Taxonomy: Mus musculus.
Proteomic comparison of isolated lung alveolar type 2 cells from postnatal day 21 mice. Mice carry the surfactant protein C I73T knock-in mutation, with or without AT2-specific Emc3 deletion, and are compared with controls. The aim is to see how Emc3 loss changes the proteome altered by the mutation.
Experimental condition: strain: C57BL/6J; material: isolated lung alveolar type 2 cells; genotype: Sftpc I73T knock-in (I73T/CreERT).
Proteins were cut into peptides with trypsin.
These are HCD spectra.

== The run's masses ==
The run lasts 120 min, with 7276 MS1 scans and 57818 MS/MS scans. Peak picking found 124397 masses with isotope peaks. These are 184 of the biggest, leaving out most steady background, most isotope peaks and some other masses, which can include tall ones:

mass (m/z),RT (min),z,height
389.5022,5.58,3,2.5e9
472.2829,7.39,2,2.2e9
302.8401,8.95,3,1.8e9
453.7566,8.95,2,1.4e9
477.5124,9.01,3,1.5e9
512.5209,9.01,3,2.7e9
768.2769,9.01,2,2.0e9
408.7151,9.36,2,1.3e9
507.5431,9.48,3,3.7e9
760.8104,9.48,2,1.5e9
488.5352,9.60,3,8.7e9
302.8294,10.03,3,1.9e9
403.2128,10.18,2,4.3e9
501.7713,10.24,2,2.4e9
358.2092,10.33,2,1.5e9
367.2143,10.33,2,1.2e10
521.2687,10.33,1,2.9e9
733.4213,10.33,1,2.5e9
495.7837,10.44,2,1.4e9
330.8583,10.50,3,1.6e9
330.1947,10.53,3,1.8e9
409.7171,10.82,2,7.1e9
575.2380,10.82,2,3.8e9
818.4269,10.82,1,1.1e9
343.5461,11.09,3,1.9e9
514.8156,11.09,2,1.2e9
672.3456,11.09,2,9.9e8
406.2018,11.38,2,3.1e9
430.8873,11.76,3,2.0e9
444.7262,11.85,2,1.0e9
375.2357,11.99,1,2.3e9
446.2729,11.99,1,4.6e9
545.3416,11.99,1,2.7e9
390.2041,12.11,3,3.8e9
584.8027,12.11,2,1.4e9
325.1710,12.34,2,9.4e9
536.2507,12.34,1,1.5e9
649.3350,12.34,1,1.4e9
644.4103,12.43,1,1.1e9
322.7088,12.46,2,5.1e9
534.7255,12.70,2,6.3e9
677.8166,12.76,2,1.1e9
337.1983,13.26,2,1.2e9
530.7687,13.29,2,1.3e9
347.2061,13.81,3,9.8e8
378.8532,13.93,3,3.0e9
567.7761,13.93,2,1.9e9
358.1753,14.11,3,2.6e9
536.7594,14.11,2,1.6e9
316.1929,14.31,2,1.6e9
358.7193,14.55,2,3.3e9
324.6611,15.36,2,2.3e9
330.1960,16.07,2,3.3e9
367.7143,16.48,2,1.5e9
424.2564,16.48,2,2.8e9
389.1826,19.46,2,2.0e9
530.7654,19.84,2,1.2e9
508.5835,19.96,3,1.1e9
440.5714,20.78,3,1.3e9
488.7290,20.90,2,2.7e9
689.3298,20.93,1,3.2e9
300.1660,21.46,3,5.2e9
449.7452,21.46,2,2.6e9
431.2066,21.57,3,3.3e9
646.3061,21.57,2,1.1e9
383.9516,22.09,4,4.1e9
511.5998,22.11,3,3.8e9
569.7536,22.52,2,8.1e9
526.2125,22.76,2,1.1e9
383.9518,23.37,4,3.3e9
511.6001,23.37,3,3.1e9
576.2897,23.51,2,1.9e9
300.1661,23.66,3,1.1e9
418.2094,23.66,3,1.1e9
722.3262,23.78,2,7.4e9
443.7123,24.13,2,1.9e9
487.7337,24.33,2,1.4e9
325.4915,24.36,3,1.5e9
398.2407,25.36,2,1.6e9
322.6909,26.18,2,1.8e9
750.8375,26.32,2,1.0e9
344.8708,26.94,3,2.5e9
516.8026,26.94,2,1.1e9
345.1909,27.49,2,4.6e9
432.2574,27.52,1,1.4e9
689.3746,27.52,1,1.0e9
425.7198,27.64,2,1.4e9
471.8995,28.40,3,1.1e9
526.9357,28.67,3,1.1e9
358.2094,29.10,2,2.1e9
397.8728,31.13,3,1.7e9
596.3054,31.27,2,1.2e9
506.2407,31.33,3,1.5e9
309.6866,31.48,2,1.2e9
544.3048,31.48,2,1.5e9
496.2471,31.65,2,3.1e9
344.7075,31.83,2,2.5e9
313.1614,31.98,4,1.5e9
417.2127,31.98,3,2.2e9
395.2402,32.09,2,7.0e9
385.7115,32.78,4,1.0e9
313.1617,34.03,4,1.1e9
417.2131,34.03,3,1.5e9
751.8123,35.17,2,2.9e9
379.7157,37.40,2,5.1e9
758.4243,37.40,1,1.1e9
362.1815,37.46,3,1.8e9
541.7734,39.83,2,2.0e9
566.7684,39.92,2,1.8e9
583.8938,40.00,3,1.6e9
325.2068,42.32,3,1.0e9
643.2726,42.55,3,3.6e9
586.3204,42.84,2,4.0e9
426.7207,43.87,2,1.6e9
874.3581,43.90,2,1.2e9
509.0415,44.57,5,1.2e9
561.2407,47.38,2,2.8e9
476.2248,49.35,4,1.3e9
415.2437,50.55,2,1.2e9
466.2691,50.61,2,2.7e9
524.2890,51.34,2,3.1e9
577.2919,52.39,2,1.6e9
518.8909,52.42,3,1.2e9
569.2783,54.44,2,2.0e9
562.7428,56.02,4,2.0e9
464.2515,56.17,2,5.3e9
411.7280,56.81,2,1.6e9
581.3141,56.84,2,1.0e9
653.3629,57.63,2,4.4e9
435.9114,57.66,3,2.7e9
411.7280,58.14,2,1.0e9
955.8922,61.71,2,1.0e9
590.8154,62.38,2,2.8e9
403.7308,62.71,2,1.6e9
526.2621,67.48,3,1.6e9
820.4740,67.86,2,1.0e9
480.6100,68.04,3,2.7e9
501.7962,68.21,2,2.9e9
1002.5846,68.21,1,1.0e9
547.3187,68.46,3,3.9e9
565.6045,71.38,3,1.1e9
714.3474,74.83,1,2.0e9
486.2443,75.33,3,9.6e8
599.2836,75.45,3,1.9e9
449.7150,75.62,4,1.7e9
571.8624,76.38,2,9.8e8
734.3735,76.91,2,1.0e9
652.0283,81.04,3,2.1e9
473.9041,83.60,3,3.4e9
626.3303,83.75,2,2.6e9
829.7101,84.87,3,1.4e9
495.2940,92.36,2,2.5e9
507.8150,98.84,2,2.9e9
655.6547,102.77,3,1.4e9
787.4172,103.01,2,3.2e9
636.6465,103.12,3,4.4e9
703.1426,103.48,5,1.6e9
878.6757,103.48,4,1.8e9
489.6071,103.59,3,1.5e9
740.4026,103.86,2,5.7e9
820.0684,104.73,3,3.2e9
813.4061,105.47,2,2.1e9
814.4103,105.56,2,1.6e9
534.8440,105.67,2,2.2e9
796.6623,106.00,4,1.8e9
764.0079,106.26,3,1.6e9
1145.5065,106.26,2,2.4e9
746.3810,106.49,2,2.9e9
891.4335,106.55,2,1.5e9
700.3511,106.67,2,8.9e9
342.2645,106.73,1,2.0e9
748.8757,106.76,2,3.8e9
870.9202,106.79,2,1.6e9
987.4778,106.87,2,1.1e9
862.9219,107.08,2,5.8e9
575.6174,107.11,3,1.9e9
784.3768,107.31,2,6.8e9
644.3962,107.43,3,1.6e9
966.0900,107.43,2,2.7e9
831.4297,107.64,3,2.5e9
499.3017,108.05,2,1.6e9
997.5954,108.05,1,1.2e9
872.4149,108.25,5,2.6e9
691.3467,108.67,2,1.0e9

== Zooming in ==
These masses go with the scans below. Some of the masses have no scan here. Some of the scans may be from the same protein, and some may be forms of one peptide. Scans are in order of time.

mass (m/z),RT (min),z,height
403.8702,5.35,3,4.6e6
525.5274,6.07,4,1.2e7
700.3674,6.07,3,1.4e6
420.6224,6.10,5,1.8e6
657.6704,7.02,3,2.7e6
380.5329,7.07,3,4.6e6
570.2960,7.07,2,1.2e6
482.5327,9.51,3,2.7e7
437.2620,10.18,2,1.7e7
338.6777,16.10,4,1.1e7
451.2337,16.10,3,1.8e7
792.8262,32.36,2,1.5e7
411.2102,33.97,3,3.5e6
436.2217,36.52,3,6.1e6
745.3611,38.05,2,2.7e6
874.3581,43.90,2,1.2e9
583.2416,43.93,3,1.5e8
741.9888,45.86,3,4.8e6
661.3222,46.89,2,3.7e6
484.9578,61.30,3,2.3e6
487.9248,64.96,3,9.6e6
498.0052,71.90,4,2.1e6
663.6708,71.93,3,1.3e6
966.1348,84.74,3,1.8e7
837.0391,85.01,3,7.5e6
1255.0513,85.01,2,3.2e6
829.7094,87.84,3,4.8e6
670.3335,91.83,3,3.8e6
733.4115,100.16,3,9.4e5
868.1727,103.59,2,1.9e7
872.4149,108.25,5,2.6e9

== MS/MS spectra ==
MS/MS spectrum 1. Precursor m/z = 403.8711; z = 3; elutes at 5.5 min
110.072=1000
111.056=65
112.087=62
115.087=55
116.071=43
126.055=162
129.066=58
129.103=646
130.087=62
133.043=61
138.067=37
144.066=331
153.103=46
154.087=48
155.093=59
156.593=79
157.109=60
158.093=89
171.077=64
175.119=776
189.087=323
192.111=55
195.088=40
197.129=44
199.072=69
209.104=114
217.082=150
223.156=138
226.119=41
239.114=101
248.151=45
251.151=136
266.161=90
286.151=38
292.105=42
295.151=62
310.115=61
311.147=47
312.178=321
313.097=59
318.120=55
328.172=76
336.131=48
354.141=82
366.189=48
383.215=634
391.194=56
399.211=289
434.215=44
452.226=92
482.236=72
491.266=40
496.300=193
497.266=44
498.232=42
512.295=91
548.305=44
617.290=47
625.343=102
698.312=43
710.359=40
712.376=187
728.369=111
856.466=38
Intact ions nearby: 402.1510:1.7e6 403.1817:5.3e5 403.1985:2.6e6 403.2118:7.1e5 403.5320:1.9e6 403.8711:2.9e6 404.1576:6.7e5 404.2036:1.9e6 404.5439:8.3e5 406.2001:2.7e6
Proposed peptide: none found

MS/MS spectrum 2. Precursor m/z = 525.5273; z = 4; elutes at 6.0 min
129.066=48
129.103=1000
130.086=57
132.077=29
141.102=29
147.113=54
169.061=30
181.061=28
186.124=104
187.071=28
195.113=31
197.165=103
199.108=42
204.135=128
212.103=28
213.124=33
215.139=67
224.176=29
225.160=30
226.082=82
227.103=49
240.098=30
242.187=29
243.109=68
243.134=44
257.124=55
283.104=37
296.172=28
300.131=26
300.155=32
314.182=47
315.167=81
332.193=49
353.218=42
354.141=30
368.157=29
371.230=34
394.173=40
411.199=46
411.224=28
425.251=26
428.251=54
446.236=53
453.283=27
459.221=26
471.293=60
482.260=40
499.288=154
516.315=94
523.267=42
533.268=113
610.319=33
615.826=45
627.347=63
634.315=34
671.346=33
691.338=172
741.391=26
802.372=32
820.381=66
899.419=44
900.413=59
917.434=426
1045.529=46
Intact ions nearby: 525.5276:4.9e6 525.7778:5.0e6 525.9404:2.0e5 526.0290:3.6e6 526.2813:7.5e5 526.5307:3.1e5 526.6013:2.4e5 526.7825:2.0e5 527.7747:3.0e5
Proposed peptide: KIEGAQNQGKKPEGTSNQGK [very strong]
Protein: Ribosome-binding protein 1 (Rrbp1, Q99PL5)
Annotation: y1 at 147.113; y2 at 204.135; y3 at 332.193; y4 at 446.236; y5 at 533.268; y6 at 634.315; y7 at 691.338; y8 at 820.381; y9 at 917.434; y9++ at 459.221; y10 at 1045.529; y10++ at 523.267; y12++ at 615.826; b2 at 242.187; b3 at 371.230; b4 at 428.251; b5 at 499.288; b6 at 627.347; b7 at 741.391; y1-H2O at 129.103; y1-NH3 at 130.086; y2-H2O at 186.124; y3-H2O at 314.182; y3-NH3 at 315.167; y8-H2O at 802.372; y9-H2O at 899.419; y9-NH3 at 900.413; y13-NH3++ at 671.346; b2-H2O at 224.176; b2-NH3 at 225.160; b3-H2O at 353.218; b4-NH3 at 411.224; b5-NH3 at 482.260; b6-NH3 at 610.319; a5 at 471.293; int(GA) at 129.066; int(EG-H2O) at 169.061; int(EG) at 187.071; int(PE-CO) at 199.108; int(IE-CO) at 215.139; int(PE) at 227.103; int(QN) at 243.109; int(IE) at 243.134; int(GAQ) at 257.124; int(NQG) at 300.131; int(IEG) at 300.155

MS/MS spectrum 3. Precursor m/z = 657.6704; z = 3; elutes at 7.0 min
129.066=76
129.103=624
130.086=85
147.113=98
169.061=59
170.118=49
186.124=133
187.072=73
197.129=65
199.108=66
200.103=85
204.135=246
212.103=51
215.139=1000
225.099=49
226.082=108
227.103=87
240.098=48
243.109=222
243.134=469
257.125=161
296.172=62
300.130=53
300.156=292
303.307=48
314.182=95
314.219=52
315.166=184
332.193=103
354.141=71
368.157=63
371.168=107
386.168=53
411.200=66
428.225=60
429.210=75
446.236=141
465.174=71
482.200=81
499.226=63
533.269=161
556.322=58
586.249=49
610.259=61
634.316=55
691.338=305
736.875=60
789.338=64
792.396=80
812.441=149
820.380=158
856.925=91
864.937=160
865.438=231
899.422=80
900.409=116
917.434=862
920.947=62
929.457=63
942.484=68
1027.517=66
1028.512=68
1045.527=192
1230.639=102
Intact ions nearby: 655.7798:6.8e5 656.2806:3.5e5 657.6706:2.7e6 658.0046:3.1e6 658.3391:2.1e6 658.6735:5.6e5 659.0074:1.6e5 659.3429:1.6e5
Compared with scan 2, the neutral mass is about 128.09 Da lighter. Shared peaks include scan 2's y3, y4, y5, y6, y7, y8, y9 and y10. Shifted by that mass: that scan's b3 to 243.134 (b2 here), b4 to 300.156 (b3 here).
Proposed peptide: IEGAQNQGKKPEGTSNQGK [very strong]
Protein: Ribosome-binding protein 1 (Rrbp1, Q99PL5)
Annotation: y1 at 147.113; y2 at 204.135; y3 at 332.193; y4 at 446.236; y5 at 533.269; y6 at 634.316; y7 at 691.338; y8 at 820.380; y9 at 917.434; y10 at 1045.527; y12 at 1230.639; y14++ at 736.875; y17++ at 864.937; y18++ at 929.457; b2 at 243.134; b3 at 300.156; y1-H2O at 129.103; y1-NH3 at 130.086; y2-H2O at 186.124; y3-H2O at 314.182; y3-NH3 at 315.166; y4-H2O at 428.225; y4-NH3 at 429.210; y9-H2O at 899.422; y9-NH3 at 900.409; y10-H2O at 1027.517; y15-NH3++ at 792.396; y18-NH3++ at 920.947; a2 at 215.139; int(GA) at 129.066; int(EG-H2O) at 169.061; int(EG) at 187.072; int(PE-CO) at 199.108; int(AQ) at 200.103; int(PE) at 227.103; int(QN) at 243.109; int(GAQ) at 257.125; int(NQG) at 300.130; int(GKK) at 314.219; int(QNQ) at 371.168; int(EGAQ) at 386.168; int(PEGTSN) at 586.249; y17++ isotope at 865.438; y10-H2O isotope at 1028.512

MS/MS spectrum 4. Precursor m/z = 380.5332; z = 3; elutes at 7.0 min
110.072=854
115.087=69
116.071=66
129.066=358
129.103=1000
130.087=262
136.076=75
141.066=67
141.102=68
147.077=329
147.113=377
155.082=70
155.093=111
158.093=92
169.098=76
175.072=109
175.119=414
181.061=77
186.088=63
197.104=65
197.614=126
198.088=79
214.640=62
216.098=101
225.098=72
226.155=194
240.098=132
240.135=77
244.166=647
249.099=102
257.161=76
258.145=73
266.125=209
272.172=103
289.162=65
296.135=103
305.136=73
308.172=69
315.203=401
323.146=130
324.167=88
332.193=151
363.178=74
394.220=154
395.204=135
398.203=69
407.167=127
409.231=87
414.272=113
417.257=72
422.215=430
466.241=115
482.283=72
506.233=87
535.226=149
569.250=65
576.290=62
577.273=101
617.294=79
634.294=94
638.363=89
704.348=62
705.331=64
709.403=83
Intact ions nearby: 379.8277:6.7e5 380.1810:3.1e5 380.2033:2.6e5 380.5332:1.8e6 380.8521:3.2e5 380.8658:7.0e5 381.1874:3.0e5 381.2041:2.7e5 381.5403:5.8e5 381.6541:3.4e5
Proposed peptide: SSQQASHVAPK [very strong]
Protein: a variant or close relative of Ceruloplasmin (Cp, Q61147)
Annotation: y1 at 147.113; y2 at 244.166; y3 at 315.203; y4 at 414.272; y6 at 638.363; y7 at 709.403; b2 at 175.072; y1-H2O at 129.103; y1-NH3 at 130.087; y2-H2O at 226.155; a2 at 147.077; int(ASH) at 296.135; int(HVA) at 308.172; int(SHV) at 324.167; int(ASHV) at 395.204; imm. H at 110.072

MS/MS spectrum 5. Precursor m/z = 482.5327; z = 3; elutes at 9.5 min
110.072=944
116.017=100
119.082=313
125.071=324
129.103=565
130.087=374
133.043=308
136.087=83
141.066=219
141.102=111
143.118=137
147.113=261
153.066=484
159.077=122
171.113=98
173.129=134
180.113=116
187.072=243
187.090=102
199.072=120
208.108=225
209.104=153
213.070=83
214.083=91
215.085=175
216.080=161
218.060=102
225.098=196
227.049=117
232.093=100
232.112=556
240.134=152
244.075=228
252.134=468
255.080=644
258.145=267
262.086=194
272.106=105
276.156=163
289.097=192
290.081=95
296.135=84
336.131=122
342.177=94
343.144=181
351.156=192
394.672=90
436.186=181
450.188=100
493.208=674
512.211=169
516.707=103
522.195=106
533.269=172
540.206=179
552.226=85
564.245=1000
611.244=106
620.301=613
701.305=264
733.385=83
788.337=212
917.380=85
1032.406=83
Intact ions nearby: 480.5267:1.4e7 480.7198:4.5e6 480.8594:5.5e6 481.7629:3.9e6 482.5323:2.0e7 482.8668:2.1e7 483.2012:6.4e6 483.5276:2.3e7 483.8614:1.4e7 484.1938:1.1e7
Proposed peptide: T[Dehydrated]C[Carbamidomethyl]VADESHAGC[Carbamidomethyl]EK [strong]
Protein: Albumin (ALB, P02769, Bos taurus), a common contaminant
Annotation: y1 at 147.113; y2 at 276.156; y3 at 436.186; y4 at 493.208; y5 at 564.245; y6 at 701.305; y6++ at 351.156; y7 at 788.337; y7++ at 394.672; y8 at 917.380; y9 at 1032.406; y9++ at 516.707; y10++ at 552.226; b2 at 244.075; b3 at 343.144; y1-H2O at 129.103; y1-NH3 at 130.087; y2-H2O at 258.145; y8-H2O++ at 450.188; a2 at 216.080; int(AGC[Carbamidomethyl]) at 289.097; int(SHA) at 296.135; imm. H at 110.072; imm. C(cam) at 133.043

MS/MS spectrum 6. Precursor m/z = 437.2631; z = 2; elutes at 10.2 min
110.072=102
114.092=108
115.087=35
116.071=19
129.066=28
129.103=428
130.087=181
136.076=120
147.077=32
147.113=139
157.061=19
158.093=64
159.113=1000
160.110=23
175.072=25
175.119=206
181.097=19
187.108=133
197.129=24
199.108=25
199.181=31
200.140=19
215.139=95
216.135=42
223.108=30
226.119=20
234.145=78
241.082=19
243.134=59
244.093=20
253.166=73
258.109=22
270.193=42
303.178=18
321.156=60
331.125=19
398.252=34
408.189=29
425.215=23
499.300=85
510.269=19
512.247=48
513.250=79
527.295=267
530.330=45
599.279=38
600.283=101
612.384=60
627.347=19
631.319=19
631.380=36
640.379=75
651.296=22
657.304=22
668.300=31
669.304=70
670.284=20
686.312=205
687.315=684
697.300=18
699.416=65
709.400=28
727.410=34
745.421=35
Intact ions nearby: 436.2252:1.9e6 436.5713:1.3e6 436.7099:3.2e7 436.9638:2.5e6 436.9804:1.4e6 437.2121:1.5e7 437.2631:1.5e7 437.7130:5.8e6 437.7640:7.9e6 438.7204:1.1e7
Proposed peptide: LRQELSK [strong]
Protein: Ribosome-binding protein 1 (Rrbp1, Q99PL5) (or a close relative)
Annotation: y1 at 147.113; y2 at 234.145; b2 at 270.193; b3 at 398.252; b4 at 527.295; b5 at 640.379; b6 at 727.410; y1-H2O at 129.103; y1-NH3 at 130.087; y2-H2O at 216.135; b2-NH3 at 253.166; b4-NH3 at 510.269; b6-H2O at 709.400; a4 at 499.300; a5 at 612.384; a6 at 699.416

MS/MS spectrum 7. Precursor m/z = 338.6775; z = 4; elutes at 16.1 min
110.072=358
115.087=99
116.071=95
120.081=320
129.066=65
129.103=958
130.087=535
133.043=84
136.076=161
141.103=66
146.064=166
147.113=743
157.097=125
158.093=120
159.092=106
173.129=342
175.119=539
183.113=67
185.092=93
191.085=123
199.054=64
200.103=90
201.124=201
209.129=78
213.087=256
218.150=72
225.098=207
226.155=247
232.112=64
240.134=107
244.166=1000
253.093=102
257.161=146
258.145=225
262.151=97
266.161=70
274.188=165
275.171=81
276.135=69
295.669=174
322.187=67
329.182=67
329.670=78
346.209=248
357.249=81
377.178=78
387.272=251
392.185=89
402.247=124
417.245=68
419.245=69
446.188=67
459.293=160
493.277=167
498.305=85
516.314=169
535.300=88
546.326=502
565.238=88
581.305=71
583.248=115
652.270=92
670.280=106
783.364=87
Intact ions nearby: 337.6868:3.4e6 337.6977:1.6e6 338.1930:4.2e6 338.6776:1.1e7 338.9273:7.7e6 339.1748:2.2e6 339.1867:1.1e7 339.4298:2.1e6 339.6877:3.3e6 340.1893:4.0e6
Proposed peptide: LSHKDDSPDLPK [very strong]
Protein: Albumin (ALB, P02769, Bos taurus), a common contaminant
Annotation: y1 at 147.113; y2 at 244.166; y3 at 357.249; b2 at 201.124; b5 at 581.305; b7 at 783.364; b7++ at 392.185; y1-H2O at 129.103; y1-NH3 at 130.087; y2-H2O at 226.155; b2-H2O at 183.113; a2 at 173.129; int(KDDS) at 446.188; imm. H at 110.072

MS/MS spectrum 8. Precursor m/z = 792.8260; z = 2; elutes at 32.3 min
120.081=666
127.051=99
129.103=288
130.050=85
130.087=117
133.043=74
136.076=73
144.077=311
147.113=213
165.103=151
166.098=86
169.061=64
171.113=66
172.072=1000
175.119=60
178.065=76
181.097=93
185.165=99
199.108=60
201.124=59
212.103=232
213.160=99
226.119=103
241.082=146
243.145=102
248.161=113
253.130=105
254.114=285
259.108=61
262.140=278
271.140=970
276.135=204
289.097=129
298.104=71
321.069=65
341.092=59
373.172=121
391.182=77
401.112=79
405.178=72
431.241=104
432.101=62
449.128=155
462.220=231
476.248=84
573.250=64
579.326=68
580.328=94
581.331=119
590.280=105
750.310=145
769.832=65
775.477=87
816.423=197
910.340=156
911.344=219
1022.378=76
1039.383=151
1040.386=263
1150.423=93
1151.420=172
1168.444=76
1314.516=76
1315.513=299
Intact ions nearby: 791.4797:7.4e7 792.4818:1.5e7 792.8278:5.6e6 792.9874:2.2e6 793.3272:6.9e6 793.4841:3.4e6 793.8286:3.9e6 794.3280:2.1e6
Proposed peptide: NGVFQEC[Carbamidomethyl]C[Carbamidomethyl]QAEDK [very strong]
Protein: Albumin (ALB, P02769, Bos taurus), a common contaminant
Annotation: y1 at 147.113; y2 at 262.140; y3 at 391.182; y4 at 462.220; y5 at 590.280; y6 at 750.310; y7 at 910.340; y8 at 1039.383; y10 at 1314.516; b2 at 172.072; b3 at 271.140; y1-H2O at 129.103; y1-NH3 at 130.087; y3-H2O at 373.172; y5-NH3 at 573.250; y9-NH3 at 1150.423; b3-H2O at 253.130; b3-NH3 at 254.114; a2 at 144.077; a3 at 243.145; int(FQ) at 276.135; int(C[Carbamidomethyl]Q) at 289.097; int(C[Carbamidomethyl]C[Carbamidomethyl]) at 321.069; int(FQE) at 405.178; int(C[Carbamidomethyl]C[Carbamidomethyl]Q) at 449.128; imm. F at 120.081; imm. C(cam) at 133.043

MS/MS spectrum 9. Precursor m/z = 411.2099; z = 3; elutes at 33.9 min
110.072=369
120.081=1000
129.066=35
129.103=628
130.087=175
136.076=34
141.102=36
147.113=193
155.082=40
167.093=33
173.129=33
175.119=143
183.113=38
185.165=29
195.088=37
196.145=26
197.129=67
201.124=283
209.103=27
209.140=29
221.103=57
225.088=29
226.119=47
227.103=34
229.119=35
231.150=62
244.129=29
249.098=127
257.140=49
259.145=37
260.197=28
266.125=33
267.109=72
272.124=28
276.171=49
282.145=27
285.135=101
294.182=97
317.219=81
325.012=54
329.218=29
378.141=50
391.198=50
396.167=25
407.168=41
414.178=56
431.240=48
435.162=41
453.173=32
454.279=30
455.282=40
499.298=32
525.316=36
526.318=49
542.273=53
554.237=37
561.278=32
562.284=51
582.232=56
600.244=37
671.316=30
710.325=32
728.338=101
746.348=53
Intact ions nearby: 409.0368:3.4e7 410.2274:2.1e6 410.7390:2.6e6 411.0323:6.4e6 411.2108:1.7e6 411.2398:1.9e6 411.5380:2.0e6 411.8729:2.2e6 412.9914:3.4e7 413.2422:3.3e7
Proposed peptide: FKDLGEE[Dehydrated]HFK [moderate]; alternatively FKDLGE[Dehydrated]EHFK [very weak]
Protein: Albumin (ALB, P02769, Bos taurus), a common contaminant
Annotation (top candidate): y1 at 147.113; y2 at 294.182; y3 at 431.240; y4 at 542.273; y5 at 671.316; y6 at 728.338; b2 at 276.171; b3 at 391.198; y1-H2O at 129.103; y1-NH3 at 130.087; y6-H2O at 710.325; b2-NH3 at 259.145; b4-NH3++ at 244.129; int(DL-CO) at 201.124; int(E[Dehydrated]H-CO) at 221.103; int(DL) at 229.119; int(E[Dehydrated]H) at 249.098; int(HF-CO) at 257.140; int(HF) at 285.135; int(EE[Dehydrated]H) at 378.141; int(E[Dehydrated]HF) at 396.167; int(GEE[Dehydrated]H) at 435.162; imm. H at 110.072; imm. F at 120.081

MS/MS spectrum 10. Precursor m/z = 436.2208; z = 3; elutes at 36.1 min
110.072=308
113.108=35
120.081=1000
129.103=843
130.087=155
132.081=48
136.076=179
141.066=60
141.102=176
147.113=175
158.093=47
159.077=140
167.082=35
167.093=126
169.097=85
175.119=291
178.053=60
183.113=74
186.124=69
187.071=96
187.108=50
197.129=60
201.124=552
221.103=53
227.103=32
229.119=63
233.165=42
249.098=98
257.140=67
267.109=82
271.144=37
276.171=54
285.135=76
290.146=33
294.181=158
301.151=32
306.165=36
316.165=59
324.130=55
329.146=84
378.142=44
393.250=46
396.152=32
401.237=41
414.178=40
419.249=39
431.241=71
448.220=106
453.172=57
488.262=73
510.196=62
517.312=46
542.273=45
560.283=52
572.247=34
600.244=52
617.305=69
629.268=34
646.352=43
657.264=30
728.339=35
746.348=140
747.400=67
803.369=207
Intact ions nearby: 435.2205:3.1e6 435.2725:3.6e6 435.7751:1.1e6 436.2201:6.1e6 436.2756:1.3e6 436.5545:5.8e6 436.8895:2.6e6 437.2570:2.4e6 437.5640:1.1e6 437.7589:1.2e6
Proposed peptide: [Carbamidomethyl]-FKDLGEEHFK [weak]; alternatively FK[Carbamidomethyl]DLGEEHFK [very weak]
Protein: Albumin (ALB, P02769, Bos taurus), a common contaminant, if the peptide is right
Annotation (top candidate): y1 at 147.113; y2 at 294.181; y3 at 431.241; y4 at 560.283; y6 at 746.348; b3 at 448.220; y1-H2O at 129.103; y1-NH3 at 130.087; y2-H2O at 276.171; y4-H2O at 542.273; y6-H2O at 728.339; b2-NH3 at 316.165; b2-H2O++ at 158.093; b5-NH3++ at 301.151; int(EEH-H2O) at 378.142; int(EEH) at 396.152; int(EHF) at 414.178; int(GEEH) at 453.172; imm. H at 110.072; imm. F at 120.081

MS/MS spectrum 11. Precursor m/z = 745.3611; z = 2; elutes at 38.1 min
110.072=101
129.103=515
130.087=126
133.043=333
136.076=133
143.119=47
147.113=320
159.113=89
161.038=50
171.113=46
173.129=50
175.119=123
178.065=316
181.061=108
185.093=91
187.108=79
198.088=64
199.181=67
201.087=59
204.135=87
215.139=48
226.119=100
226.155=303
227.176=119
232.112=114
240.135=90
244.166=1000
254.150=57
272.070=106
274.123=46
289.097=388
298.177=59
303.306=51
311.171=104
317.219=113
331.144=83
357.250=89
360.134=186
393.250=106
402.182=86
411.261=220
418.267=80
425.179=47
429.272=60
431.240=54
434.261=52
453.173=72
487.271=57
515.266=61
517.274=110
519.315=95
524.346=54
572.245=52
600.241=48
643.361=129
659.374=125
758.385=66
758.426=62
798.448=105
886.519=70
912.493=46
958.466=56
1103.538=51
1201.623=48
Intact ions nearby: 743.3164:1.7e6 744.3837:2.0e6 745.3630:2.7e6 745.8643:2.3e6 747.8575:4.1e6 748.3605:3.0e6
Proposed peptide: C[Carbamidomethyl]QAEDKGAC[Carbamidomethyl]LLPK [very strong]
Protein: Albumin (ALB, P02769, Bos taurus), a common contaminant
Annotation: y1 at 147.113; y2 at 244.166; y3 at 357.250; y7 at 758.426; y8 at 886.519; y11 at 1201.623; b2 at 289.097; b3 at 360.134; y1-H2O at 129.103; y1-NH3 at 130.087; y2-H2O at 226.155; b2-NH3 at 272.070; a1 at 133.043; int(GAC[Carbamidomethyl]L) at 402.182

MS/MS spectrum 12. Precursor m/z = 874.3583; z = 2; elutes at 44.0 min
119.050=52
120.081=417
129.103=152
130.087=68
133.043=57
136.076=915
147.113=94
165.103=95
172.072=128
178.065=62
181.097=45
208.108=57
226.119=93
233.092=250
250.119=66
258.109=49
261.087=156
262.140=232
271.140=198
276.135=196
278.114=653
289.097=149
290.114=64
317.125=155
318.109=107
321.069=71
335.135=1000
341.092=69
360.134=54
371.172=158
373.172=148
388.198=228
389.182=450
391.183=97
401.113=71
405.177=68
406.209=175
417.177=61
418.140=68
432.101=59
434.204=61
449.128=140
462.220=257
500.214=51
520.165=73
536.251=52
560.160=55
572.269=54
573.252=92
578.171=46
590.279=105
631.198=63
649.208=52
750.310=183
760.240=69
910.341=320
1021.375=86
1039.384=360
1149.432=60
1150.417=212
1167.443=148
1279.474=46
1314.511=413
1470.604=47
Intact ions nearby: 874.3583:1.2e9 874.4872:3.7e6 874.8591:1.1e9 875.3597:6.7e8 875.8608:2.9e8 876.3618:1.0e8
Relative to scan 8, the neutral mass is about 163.06 Da heavier. The peaks in common include scan 8's y2, y3, y4, y5, y6, y7, y8 and y10. Shifted by that mass: that scan's b2 to 335.135 (b3 here), b3 to 434.204 (b4 here).
Proposed peptide: YNGVFQEC[Carbamidomethyl]C[Carbamidomethyl]QAEDK [very strong]
Protein: Albumin (ALB, P02769, Bos taurus), a common contaminant
Annotation: y1 at 147.113; y2 at 262.140; y3 at 391.183; y4 at 462.220; y5 at 590.279; y6 at 750.310; y7 at 910.341; y8 at 1039.384; y9 at 1167.443; y10 at 1314.511; y12 at 1470.604; b2 at 278.114; b3 at 335.135; b4 at 434.204; y1-H2O at 129.103; y1-NH3 at 130.087; y3-H2O at 373.172; y5-H2O at 572.269; y5-NH3 at 573.252; y8-H2O at 1021.375; y9-H2O at 1149.432; y9-NH3 at 1150.417; b2-NH3 at 261.087; b3-H2O at 317.125; b3-NH3 at 318.109; b4-NH3 at 417.177; a2 at 250.119; a4 at 406.209; int(NG) at 172.072; int(QE) at 258.109; int(NGV) at 271.140; int(FQ) at 276.135; int(C[Carbamidomethyl]Q) at 289.097; int(C[Carbamidomethyl]C[Carbamidomethyl]) at 321.069; int(C[Carbamidomethyl]QA) at 360.134; int(FQE) at 405.177; int(QEC[Carbamidomethyl]) at 418.140; int(C[Carbamidomethyl]C[Carbamidomethyl]Q) at 449.128; int(C[Carbamidomethyl]C[Carbamidomethyl]QA) at 520.165; int(QEC[Carbamidomethyl]C[Carbamidomethyl]) at 578.171; imm. F at 120.081; imm. C(cam) at 133.043; imm. Y at 136.076

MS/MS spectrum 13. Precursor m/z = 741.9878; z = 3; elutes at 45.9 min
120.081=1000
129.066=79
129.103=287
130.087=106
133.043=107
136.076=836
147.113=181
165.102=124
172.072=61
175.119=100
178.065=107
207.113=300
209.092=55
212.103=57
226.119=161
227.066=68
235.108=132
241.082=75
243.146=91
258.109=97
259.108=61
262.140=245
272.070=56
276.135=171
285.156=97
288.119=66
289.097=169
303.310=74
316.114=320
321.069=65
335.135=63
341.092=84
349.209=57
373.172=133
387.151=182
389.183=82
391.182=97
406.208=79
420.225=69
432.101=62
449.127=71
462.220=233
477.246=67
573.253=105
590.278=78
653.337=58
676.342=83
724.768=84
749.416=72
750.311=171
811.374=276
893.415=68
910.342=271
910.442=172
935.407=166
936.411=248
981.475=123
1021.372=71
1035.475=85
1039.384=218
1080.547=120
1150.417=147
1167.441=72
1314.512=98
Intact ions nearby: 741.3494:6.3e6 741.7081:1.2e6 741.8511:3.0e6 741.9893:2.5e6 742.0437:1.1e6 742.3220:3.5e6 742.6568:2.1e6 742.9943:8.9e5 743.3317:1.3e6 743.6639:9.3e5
Relative to scan 12, this peptide measures about 476.24 Da heavier. The peaks in common include that scan's y3, y4, y5, y6, y7, y8, y9 and y10. Moved by the same mass: scan 12's b3 to 811.374 (b7 here), b4 to 910.442 (b8 here).
Proposed peptide: YANKYNGVFQEC[Carbamidomethyl]C[Carbamidomethyl]QAEDK [very strong]
Protein: Albumin (ALB, P02769, Bos taurus), a common contaminant
Annotation: y1 at 147.113; y2 at 262.140; y3 at 391.182; y4 at 462.220; y5 at 590.278; y6 at 750.311; y7 at 910.342; y8 at 1039.384; y9 at 1167.441; y10 at 1314.512; b2 at 235.108; b4 at 477.246; b7 at 811.374; b8 at 910.442; y1-H2O at 129.103; y1-NH3 at 130.087; y3-H2O at 373.172; y5-NH3 at 573.253; y8-H2O at 1021.372; y9-NH3 at 1150.417; b8-NH3 at 893.415; a2 at 207.113; int(NG) at 172.072; int(NK) at 243.146; int(QE) at 258.109; int(FQ) at 276.135; int(C[Carbamidomethyl]Q) at 289.097; int(AED) at 316.114; int(C[Carbamidomethyl]C[Carbamidomethyl]) at 321.069; int(YNG) at 335.135; int(NKY) at 406.208; int(C[Carbamidomethyl]C[Carbamidomethyl]Q) at 449.127; imm. F at 120.081; imm. C(cam) at 133.043; imm. Y at 136.076

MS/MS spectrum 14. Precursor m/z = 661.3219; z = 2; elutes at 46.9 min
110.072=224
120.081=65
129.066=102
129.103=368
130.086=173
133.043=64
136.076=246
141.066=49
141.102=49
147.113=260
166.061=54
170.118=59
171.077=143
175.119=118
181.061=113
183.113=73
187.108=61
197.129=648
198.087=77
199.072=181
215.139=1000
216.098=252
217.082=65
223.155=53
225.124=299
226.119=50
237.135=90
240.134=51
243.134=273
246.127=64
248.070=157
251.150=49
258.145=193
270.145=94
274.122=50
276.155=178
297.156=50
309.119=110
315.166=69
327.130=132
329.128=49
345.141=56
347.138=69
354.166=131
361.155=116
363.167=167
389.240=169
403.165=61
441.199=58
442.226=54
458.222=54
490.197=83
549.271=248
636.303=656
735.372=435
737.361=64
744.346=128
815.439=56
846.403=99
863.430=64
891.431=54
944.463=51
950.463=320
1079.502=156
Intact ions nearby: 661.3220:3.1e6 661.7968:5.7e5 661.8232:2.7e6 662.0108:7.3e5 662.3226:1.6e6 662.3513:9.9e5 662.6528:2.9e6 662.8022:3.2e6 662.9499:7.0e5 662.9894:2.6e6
Proposed peptide: ELESQVSC[Carbamidomethyl]LEK [very strong]
Protein: Ribosome-binding protein 1 (Rrbp1, Q99PL5)
Annotation: y1 at 147.113; y2 at 276.155; y3 at 389.240; y4 at 549.271; y5 at 636.303; y6 at 735.372; y7 at 863.430; y8 at 950.463; y9 at 1079.502; b2 at 243.134; y1-H2O at 129.103; y1-NH3 at 130.086; y2-H2O at 258.145; y7-NH3 at 846.403; b2-H2O at 225.124; b3-H2O at 354.166; b4-H2O at 441.199; a2 at 215.139; int(VS) at 187.108; int(SQ-H2O) at 198.087; int(ES-H2O) at 199.072; int(SQ) at 216.098; int(ES) at 217.082; int(C[Carbamidomethyl]L-CO) at 246.127; int(SC[Carbamidomethyl]) at 248.070; int(C[Carbamidomethyl]L) at 274.122; int(SQV-H2O) at 297.156; int(SQV) at 315.166; int(ESQ-H2O) at 327.130; int(VSC[Carbamidomethyl]-H2O) at 329.128; int(ESQ) at 345.141; int(VSC[Carbamidomethyl]) at 347.138; int(SC[Carbamidomethyl]L) at 361.155; int(C[Carbamidomethyl]LE) at 403.165; int(LESQ) at 458.222; int(SC[Carbamidomethyl]LE) at 490.197; imm. C(cam) at 133.043

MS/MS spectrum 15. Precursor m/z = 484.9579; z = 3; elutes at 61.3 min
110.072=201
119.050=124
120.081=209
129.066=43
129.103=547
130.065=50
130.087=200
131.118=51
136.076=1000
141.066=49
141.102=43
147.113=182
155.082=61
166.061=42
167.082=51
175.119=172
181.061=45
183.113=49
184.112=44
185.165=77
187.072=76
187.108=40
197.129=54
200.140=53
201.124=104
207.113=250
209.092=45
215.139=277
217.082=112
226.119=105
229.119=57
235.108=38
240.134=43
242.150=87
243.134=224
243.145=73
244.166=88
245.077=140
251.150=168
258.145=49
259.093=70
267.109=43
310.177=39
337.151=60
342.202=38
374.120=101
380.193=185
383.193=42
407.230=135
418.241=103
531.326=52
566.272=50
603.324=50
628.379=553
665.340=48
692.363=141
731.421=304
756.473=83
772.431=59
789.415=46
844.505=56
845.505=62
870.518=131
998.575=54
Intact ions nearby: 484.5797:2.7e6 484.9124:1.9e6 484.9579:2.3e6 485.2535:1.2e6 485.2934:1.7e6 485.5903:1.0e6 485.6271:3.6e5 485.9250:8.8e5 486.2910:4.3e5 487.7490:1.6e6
Proposed peptide: IEVLQNKPLSVGR [very strong]
Protein: Integrin beta-6 (Itgb6, Q9Z0T9)
Annotation: y1 at 175.119; y4 at 418.241; y5 at 531.326; y6 at 628.379; y7 at 756.473; y8 at 870.518; y9 at 998.575; b2 at 243.134; b3 at 342.202; a2 at 215.139

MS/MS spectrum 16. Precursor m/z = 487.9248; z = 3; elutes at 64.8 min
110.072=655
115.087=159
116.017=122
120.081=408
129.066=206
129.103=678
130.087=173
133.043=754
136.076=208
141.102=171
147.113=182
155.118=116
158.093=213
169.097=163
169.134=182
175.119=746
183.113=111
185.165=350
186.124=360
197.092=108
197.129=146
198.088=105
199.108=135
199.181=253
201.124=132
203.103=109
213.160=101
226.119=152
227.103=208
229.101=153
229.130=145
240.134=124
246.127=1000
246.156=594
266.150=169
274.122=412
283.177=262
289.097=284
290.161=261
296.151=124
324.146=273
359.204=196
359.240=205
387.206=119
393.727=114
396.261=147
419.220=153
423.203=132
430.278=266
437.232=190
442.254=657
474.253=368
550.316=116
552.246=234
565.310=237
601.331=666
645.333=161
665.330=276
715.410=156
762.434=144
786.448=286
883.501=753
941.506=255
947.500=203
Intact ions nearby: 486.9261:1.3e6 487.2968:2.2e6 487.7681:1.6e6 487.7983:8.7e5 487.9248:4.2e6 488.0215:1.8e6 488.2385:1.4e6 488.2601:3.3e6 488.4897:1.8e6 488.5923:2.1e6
Proposed peptide: GAC[Carbamidomethyl]LLPK[Carbamidomethyl]IETM[Oxidation]R [moderate]
Protein: Albumin (ALB, P02769, Bos taurus), a common contaminant, if the peptide is right
Annotation: y1 at 175.119; y3 at 423.203; y4 at 552.246; y5 at 665.330; y7 at 947.500; y7++ at 474.253; b2 at 129.066; b3 at 289.097; y1-NH3 at 158.093; y3-CH4SO at 359.204; y5-CH4SO at 601.331; y6-CH4SO at 786.448; y7-CH4SO at 883.501; y7-CH4SO++ at 442.254; imm. C(cam) at 133.043

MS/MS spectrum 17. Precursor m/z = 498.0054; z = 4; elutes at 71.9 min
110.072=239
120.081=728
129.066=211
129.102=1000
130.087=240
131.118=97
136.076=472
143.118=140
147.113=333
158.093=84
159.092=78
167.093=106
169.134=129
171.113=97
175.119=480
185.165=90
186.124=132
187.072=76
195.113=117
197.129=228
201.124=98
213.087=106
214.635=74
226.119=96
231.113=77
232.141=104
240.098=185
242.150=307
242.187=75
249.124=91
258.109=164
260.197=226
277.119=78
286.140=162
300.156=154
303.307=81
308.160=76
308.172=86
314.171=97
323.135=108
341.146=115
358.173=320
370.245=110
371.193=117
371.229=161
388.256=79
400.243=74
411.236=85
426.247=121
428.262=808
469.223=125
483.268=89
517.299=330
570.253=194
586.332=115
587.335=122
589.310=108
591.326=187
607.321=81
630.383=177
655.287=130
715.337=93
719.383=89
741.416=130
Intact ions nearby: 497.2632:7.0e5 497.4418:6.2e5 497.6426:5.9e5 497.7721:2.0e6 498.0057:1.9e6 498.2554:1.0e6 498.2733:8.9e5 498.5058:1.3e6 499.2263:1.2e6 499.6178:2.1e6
Proposed peptide: KNDPDAGKEFEQIEQLK [strong]
Protein: Embigin (Emb, P21995)
Annotation: y1 at 147.113; y2 at 260.197; y3 at 388.256; y4 at 517.299; y5 at 630.383; b3 at 358.173; b5 at 570.253; y1-H2O at 129.102; y1-NH3 at 130.087; y2-H2O at 242.187; y3-H2O at 370.245; y3-NH3 at 371.229; y6-NH3 at 741.416; b2-NH3 at 226.119; b3-NH3 at 341.146; b5-NH3++ at 277.119; b9-H2O++ at 469.223; int(EQI) at 371.193; imm. F at 120.081

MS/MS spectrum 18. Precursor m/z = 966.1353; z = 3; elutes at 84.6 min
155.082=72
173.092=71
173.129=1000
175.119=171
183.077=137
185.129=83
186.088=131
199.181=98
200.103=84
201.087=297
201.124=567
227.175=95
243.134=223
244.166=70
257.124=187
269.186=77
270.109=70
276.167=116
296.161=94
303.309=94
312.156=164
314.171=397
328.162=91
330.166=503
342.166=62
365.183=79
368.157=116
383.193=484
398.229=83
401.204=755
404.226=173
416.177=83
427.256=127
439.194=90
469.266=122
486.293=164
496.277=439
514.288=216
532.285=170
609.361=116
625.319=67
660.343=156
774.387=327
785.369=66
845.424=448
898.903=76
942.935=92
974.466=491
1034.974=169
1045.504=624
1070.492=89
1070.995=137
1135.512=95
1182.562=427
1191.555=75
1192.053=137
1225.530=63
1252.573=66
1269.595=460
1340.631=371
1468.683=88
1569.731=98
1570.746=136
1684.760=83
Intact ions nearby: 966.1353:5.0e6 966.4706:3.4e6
Proposed peptide: SIEALLEAGQAQDTQASHAEANQQQTR as its M+1 isotope [strong]
Protein: Ribosome-binding protein 1 (Rrbp1, Q99PL5)
Annotation: y1 at 175.119; y2 at 276.167; y3 at 404.226; y4 at 532.285; y5 at 660.343; y6 at 774.387; y7 at 845.424; y8 at 974.466; y9 at 1045.504; y10 at 1182.562; y11 at 1269.595; y12 at 1340.631; y13 at 1468.683; y14 at 1569.731; y14++ at 785.369; y15 at 1684.760; y19++ at 1034.974; y20++ at 1070.492; y22++ at 1191.555; b2 at 201.124; b3 at 330.166; b4 at 401.204; b5 at 514.288; y11-NH3 at 1252.573; b3-H2O at 312.156; b4-H2O at 383.193; b5-H2O at 496.277; b6-H2O at 609.361; a2 at 173.129; a5 at 486.293; int(EA-CO) at 173.092; int(EA-H2O) at 183.077; int(AL) at 185.129; int(GQ) at 186.088; int(LL-CO) at 199.181; int(QA) at 200.103; int(EA) at 201.087; int(LL) at 227.175; int(IE) at 243.134; int(QQ) at 257.124; int(IEA-H2O) at 296.161; int(IEA) at 314.171; int(QAQ) at 328.162; int(AQDT) at 416.177; int(IEAL) at 427.256; y20++ isotope at 1070.995; y22++ isotope at 1192.053; y14 isotope at 1570.746

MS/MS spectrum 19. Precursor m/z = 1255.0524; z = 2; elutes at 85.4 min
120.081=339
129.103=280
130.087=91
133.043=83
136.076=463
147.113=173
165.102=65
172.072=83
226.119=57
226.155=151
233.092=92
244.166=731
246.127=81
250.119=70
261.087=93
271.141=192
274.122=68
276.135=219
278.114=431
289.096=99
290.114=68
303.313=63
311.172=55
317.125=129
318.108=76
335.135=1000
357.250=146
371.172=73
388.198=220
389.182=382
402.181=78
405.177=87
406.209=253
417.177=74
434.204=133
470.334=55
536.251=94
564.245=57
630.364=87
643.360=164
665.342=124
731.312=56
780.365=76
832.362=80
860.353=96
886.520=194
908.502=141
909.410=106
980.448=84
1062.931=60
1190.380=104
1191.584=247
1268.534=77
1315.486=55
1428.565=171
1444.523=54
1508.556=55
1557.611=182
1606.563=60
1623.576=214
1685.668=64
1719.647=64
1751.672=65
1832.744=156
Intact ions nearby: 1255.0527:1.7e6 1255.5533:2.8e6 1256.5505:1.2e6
Compared with scan 12, this peptide measures about 761.39 Da heavier. Recurring here: scan 12's b2, b3, b4 and y1.
Proposed peptide: YNGVFQEC[Carbamidomethyl]C[Carbamidomethyl]QAEDKGAC[Carbamidomethyl]LLPK with a sodium ion in place of a proton (+21.982 Da); the site is not settled [strong]
Protein: Albumin (ALB, P02769, Bos taurus), a common contaminant
Annotation: y1 at 147.113; y2 at 244.166; y3 at 357.250; y4 at 470.334; y5 at 630.364; y8 at 886.520; y12++ at 665.342; b2 at 278.114; b3 at 335.135; b4 at 434.204; b7 at 860.353; b12 at 1508.556; b13 at 1623.576; b14 at 1751.672; y1-H2O at 129.103; y1-NH3 at 130.087; y2-H2O at 226.155; b2-NH3 at 261.087; b3-H2O at 317.125; b3-NH3 at 318.108; b4-NH3 at 417.177; b5-NH3 at 564.245; b13-NH3 at 1606.563; a2 at 250.119; a4 at 406.209; a7 at 832.362; int(NG) at 172.072; int(C[Carbamidomethyl]L-CO) at 246.127; int(NGV) at 271.141; int(C[Carbamidomethyl]L) at 274.122; int(FQ) at 276.135; int(C[Carbamidomethyl]Q) at 289.096; int(GAC[Carbamidomethyl]L) at 402.181; imm. F at 120.081; imm. C(cam) at 133.043; imm. Y at 136.076

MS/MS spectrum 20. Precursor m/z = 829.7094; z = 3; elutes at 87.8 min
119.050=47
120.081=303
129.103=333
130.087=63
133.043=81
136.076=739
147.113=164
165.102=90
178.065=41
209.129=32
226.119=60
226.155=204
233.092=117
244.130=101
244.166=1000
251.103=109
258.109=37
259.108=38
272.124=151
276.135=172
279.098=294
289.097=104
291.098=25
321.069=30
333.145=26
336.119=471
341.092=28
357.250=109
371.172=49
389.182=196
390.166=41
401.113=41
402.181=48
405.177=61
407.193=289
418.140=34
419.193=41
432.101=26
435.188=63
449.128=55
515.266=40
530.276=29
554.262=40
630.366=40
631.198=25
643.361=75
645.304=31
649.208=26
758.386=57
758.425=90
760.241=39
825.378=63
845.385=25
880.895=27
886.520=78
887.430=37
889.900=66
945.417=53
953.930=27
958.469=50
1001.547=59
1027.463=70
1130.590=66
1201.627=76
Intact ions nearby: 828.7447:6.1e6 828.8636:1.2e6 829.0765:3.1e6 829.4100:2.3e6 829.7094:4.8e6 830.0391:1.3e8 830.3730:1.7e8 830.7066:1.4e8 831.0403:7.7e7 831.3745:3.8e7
Against scan 19, the neutral mass is about 21.98 Da lighter. Recurring here: that scan's y1, y2, y3, y5 and y8.
Proposed peptide: YNGVFQEC[Carbamidomethyl]C[Carbamidomethyl]QAEDKGAC[Carbamidomethyl]LLPK [very strong]
Protein: Albumin (ALB, P02769, Bos taurus), a common contaminant
Annotation: y1 at 147.113; y2 at 244.166; y3 at 357.250; y5 at 630.366; y7 at 758.425; y8 at 886.520; y9 at 1001.547; y10 at 1130.590; y11 at 1201.627; y14++ at 825.378; y15++ at 889.900; y16++ at 953.930; y17++ at 1027.463; y1-H2O at 129.103; y1-NH3 at 130.087; y2-H2O at 226.155; y15-H2O++ at 880.895; y16-NH3++ at 945.417; int(DK) at 244.130; int(QE) at 258.109; int(FQ) at 276.135; int(C[Carbamidomethyl]Q) at 289.097; int(C[Carbamidomethyl]C[Carbamidomethyl]) at 321.069; int(GAC[Carbamidomethyl]L) at 402.181; int(FQE) at 405.177; int(QEC[Carbamidomethyl]) at 418.140; int(C[Carbamidomethyl]C[Carbamidomethyl]Q) at 449.128; imm. F at 120.081; imm. C(cam) at 133.043; imm. Y at 136.076

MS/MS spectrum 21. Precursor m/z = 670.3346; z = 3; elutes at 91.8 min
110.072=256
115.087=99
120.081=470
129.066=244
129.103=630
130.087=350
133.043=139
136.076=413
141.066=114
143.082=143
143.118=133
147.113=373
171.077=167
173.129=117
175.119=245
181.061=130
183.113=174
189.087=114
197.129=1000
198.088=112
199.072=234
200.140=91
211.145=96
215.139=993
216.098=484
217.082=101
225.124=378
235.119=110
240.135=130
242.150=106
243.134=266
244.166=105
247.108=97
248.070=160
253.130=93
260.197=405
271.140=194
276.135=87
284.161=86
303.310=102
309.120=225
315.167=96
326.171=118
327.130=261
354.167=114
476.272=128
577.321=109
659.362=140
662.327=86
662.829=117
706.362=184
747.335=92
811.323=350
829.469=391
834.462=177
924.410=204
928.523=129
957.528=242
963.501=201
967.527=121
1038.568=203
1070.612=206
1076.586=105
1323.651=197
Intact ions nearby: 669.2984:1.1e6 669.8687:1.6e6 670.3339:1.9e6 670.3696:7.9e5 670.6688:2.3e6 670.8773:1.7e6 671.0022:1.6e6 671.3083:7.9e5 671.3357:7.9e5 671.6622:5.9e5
Relative to scan 14, this peptide measures about 687.35 Da heavier. The peaks in common include that scan's b2 and y1. Shifted by that mass: that scan's y2 to 963.501 (y8 here), y3 to 1076.586 (y9 here), y5 to 1323.651 (y11 here).
Proposed peptide: ELESQVSC[Carbamidomethyl]LEKETSELK [very strong]
Protein: Ribosome-binding protein 1 (Rrbp1, Q99PL5)
Annotation: y1 at 147.113; y2 at 260.197; y4 at 476.272; y5 at 577.321; y6 at 706.362; y7 at 834.462; y8 at 963.501; y9 at 1076.586; y11 at 1323.651; y11++ at 662.327; b2 at 243.134; y1-H2O at 129.103; y1-NH3 at 130.087; b2-H2O at 225.124; b3-H2O at 354.167; a2 at 215.139; int(SQV) at 315.167; imm. C(cam) at 133.043; y11++ isotope at 662.829

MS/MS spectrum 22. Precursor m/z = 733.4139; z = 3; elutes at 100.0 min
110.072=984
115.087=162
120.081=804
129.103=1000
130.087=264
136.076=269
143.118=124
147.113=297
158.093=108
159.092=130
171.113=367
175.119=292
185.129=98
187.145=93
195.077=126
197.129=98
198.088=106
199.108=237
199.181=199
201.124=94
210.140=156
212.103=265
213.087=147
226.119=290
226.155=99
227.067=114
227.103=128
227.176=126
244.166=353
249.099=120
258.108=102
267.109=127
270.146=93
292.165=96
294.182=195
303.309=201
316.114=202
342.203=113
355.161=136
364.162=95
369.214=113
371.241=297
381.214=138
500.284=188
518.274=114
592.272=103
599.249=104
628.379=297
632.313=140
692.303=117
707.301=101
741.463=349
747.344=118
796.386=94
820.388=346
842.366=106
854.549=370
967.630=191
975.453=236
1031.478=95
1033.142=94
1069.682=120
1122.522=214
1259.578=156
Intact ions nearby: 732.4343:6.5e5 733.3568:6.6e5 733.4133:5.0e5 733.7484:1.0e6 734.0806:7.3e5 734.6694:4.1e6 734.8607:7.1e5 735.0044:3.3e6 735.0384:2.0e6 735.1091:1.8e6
Proposed peptide: IPEHDLDPNVTIILKEPVR [very strong]
Protein: Ribosome-binding protein 1 (Rrbp1, Q99PL5)
Annotation: y1 at 175.119; y3 at 371.241; y4 at 500.284; y5 at 628.379; y6 at 741.463; y7 at 854.549; y8 at 967.630; b5 at 592.272; b7 at 820.388; b9 at 1031.478; y1-NH3 at 158.093; int(PEH) at 364.162; int(PEHDLD) at 707.301; imm. H at 110.072

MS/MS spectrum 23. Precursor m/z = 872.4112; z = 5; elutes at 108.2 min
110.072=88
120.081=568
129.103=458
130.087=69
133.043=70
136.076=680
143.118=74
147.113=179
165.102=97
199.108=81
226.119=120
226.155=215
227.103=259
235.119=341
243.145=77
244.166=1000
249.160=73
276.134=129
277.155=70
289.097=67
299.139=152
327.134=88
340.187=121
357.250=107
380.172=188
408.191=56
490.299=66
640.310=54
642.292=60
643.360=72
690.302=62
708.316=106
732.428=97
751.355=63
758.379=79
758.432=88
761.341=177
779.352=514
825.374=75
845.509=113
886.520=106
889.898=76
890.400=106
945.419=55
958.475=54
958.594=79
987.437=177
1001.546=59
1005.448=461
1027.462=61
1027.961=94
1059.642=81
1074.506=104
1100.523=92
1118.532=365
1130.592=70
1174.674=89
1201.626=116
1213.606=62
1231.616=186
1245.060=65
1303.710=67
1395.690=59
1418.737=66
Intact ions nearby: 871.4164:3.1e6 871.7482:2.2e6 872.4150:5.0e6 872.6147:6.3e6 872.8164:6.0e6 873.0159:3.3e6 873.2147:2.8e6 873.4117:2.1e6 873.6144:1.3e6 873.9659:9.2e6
Proposed peptide: HPYFYAPELLYYANKYNGVFQEC[Carbamidomethyl]C[Carbamidomethyl]QAEDKGAC[Carbamidomethyl]LLPK as its M+1 isotope [weak]; alternatively HPYFYAPELLYYANKYN[Deamidated]GVFQEC[Carbamidomethyl]C[Carbamidomethyl]QAEDKGAC[Carbamidomethyl]LLPK [very weak]; alternatively HPYFYAPELLYYAN[Deamidated]KYNGVFQEC[Carbamidomethyl]C[Carbamidomethyl]QAEDKGAC[Carbamidomethyl]LLPK [very weak]
Protein: Albumin (ALB, P02769, Bos taurus), a common contaminant
Annotation (top candidate): y1 at 147.113; y2 at 244.166; y3 at 357.250; y8 at 886.520; y9 at 1001.546; y10 at 1130.592; y11 at 1201.626; y14++ at 825.374; y15++ at 889.898; y17++ at 1027.462; b2 at 235.119; b5 at 708.316; b6 at 779.352; b8 at 1005.448; b9 at 1118.532; b10 at 1231.616; b17++ at 1074.506; y1-H2O at 129.103; y1-NH3 at 130.087; y2-H2O at 226.155; y16-NH3++ at 945.419; b3-H2O at 380.172; b5-H2O at 690.302; b6-H2O at 761.341; b8-H2O at 987.437; b9-H2O at 1100.523; b10-H2O at 1213.606; a6 at 751.355; int(PE-CO) at 199.108; int(PE) at 227.103; int(NK) at 243.145; int(LY-CO) at 249.160; int(FQ) at 276.134; int(LY) at 277.155; int(C[Carbamidomethyl]Q) at 289.097; int(YY-CO) at 299.139; int(YY) at 327.134; int(PEL) at 340.187; int(PYF) at 408.191; int(PYFYA) at 642.292; imm. H at 110.072; imm. F at 120.081; imm. C(cam) at 133.043; imm. Y at 136.076; y15++ isotope at 890.400; y17++ isotope at 1027.961

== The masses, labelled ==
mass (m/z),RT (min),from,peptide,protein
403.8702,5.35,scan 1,not assigned,-
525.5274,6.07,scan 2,KIEGAQNQGKKPEGTSNQGK,Rrbp1
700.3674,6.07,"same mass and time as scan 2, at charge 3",KIEGAQNQGKKPEGTSNQGK,Rrbp1
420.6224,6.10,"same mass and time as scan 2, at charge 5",KIEGAQNQGKKPEGTSNQGK,Rrbp1
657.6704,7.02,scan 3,IEGAQNQGKKPEGTSNQGK,Rrbp1
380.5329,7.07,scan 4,SSQQASHVAPK,a variant or close relative of Cp
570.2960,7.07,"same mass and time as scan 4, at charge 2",SSQQASHVAPK,a variant or close relative of Cp
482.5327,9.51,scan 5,T[Dehydrated]C[Carbamidomethyl]VADESHAGC[Carbamidomethyl]EK,"ALB of Bos taurus, a contaminant"
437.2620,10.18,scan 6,LRQELSK,Rrbp1 (or a close relative)
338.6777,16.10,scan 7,LSHKDDSPDLPK,"ALB of Bos taurus, a contaminant"
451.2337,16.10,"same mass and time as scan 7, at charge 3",LSHKDDSPDLPK,"ALB of Bos taurus, a contaminant"
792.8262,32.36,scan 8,NGVFQEC[Carbamidomethyl]C[Carbamidomethyl]QAEDK,"ALB of Bos taurus, a contaminant"
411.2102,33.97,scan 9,FKDLGEE[Dehydrated]HFK (site uncertain),"ALB of Bos taurus, a contaminant"
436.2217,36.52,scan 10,[Carbamidomethyl]-FKDLGEEHFK (only a guess),"ALB of Bos taurus, a contaminant, if the peptide is right"
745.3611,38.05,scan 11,C[Carbamidomethyl]QAEDKGAC[Carbamidomethyl]LLPK,"ALB of Bos taurus, a contaminant"
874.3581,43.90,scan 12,YNGVFQEC[Carbamidomethyl]C[Carbamidomethyl]QAEDK,"ALB of Bos taurus, a contaminant"
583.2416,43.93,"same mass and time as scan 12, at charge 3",YNGVFQEC[Carbamidomethyl]C[Carbamidomethyl]QAEDK,"ALB of Bos taurus, a contaminant"
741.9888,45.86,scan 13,YANKYNGVFQEC[Carbamidomethyl]C[Carbamidomethyl]QAEDK,"ALB of Bos taurus, a contaminant"
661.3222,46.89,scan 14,ELESQVSC[Carbamidomethyl]LEK,Rrbp1
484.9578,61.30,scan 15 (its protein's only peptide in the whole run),IEVLQNKPLSVGR,Itgb6 (rests on one peptide)
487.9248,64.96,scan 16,GAC[Carbamidomethyl]LLPK[Carbamidomethyl]IETM[Oxidation]R (uncertain),"ALB of Bos taurus, a contaminant, if the peptide is right"
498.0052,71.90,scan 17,KNDPDAGKEFEQIEQLK,Emb
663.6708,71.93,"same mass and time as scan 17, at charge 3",KNDPDAGKEFEQIEQLK,Emb
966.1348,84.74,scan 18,SIEALLEAGQAQDTQASHAEANQQQTR as its M+1 isotope,Rrbp1
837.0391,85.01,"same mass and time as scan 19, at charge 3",YNGVFQEC[Carbamidomethyl]C[Carbamidomethyl]QAEDKGAC[Carbamidomethyl]LLPK with a sodium ion in place of a proton (+21.982 Da) (unlocalised),"ALB of Bos taurus, a contaminant"
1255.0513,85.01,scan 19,YNGVFQEC[Carbamidomethyl]C[Carbamidomethyl]QAEDKGAC[Carbamidomethyl]LLPK with a sodium ion in place of a proton (+21.982 Da) (unlocalised),"ALB of Bos taurus, a contaminant"
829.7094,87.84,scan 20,YNGVFQEC[Carbamidomethyl]C[Carbamidomethyl]QAEDKGAC[Carbamidomethyl]LLPK,"ALB of Bos taurus, a contaminant"
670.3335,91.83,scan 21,ELESQVSC[Carbamidomethyl]LEKETSELK,Rrbp1
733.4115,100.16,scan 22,IPEHDLDPNVTIILKEPVR,Rrbp1
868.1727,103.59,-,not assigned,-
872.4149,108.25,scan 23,HPYFYAPELLYYANKYNGVFQEC[Carbamidomethyl]C[Carbamidomethyl]QAEDKGAC[Carbamidomethyl]LLPK as its M+1 isotope (modification uncertain),"ALB of Bos taurus, a contaminant"

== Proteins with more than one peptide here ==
- Scans 2, 3, 6, 14, 18, 21 and 22: 7 peptides of Ribosome-binding protein 1 (Rrbp1, Q99PL5). These scans cover residues 83-101, 431-450, 1030-1036, 1162-1188 and 1191-1207 of its 1605 residues. 1 of the peptides could also come from a close relative.
- Scans 5, 7, 8, 9, 11, 12, 13, 19, 20 and 23: 9 peptides of Albumin (ALB, P02769, Bos taurus), a common contaminant. These scans cover residues 35-44, 76-88, 127-138 and 169-204 of its 607 residues. Scans 10 and 16 may belong here too.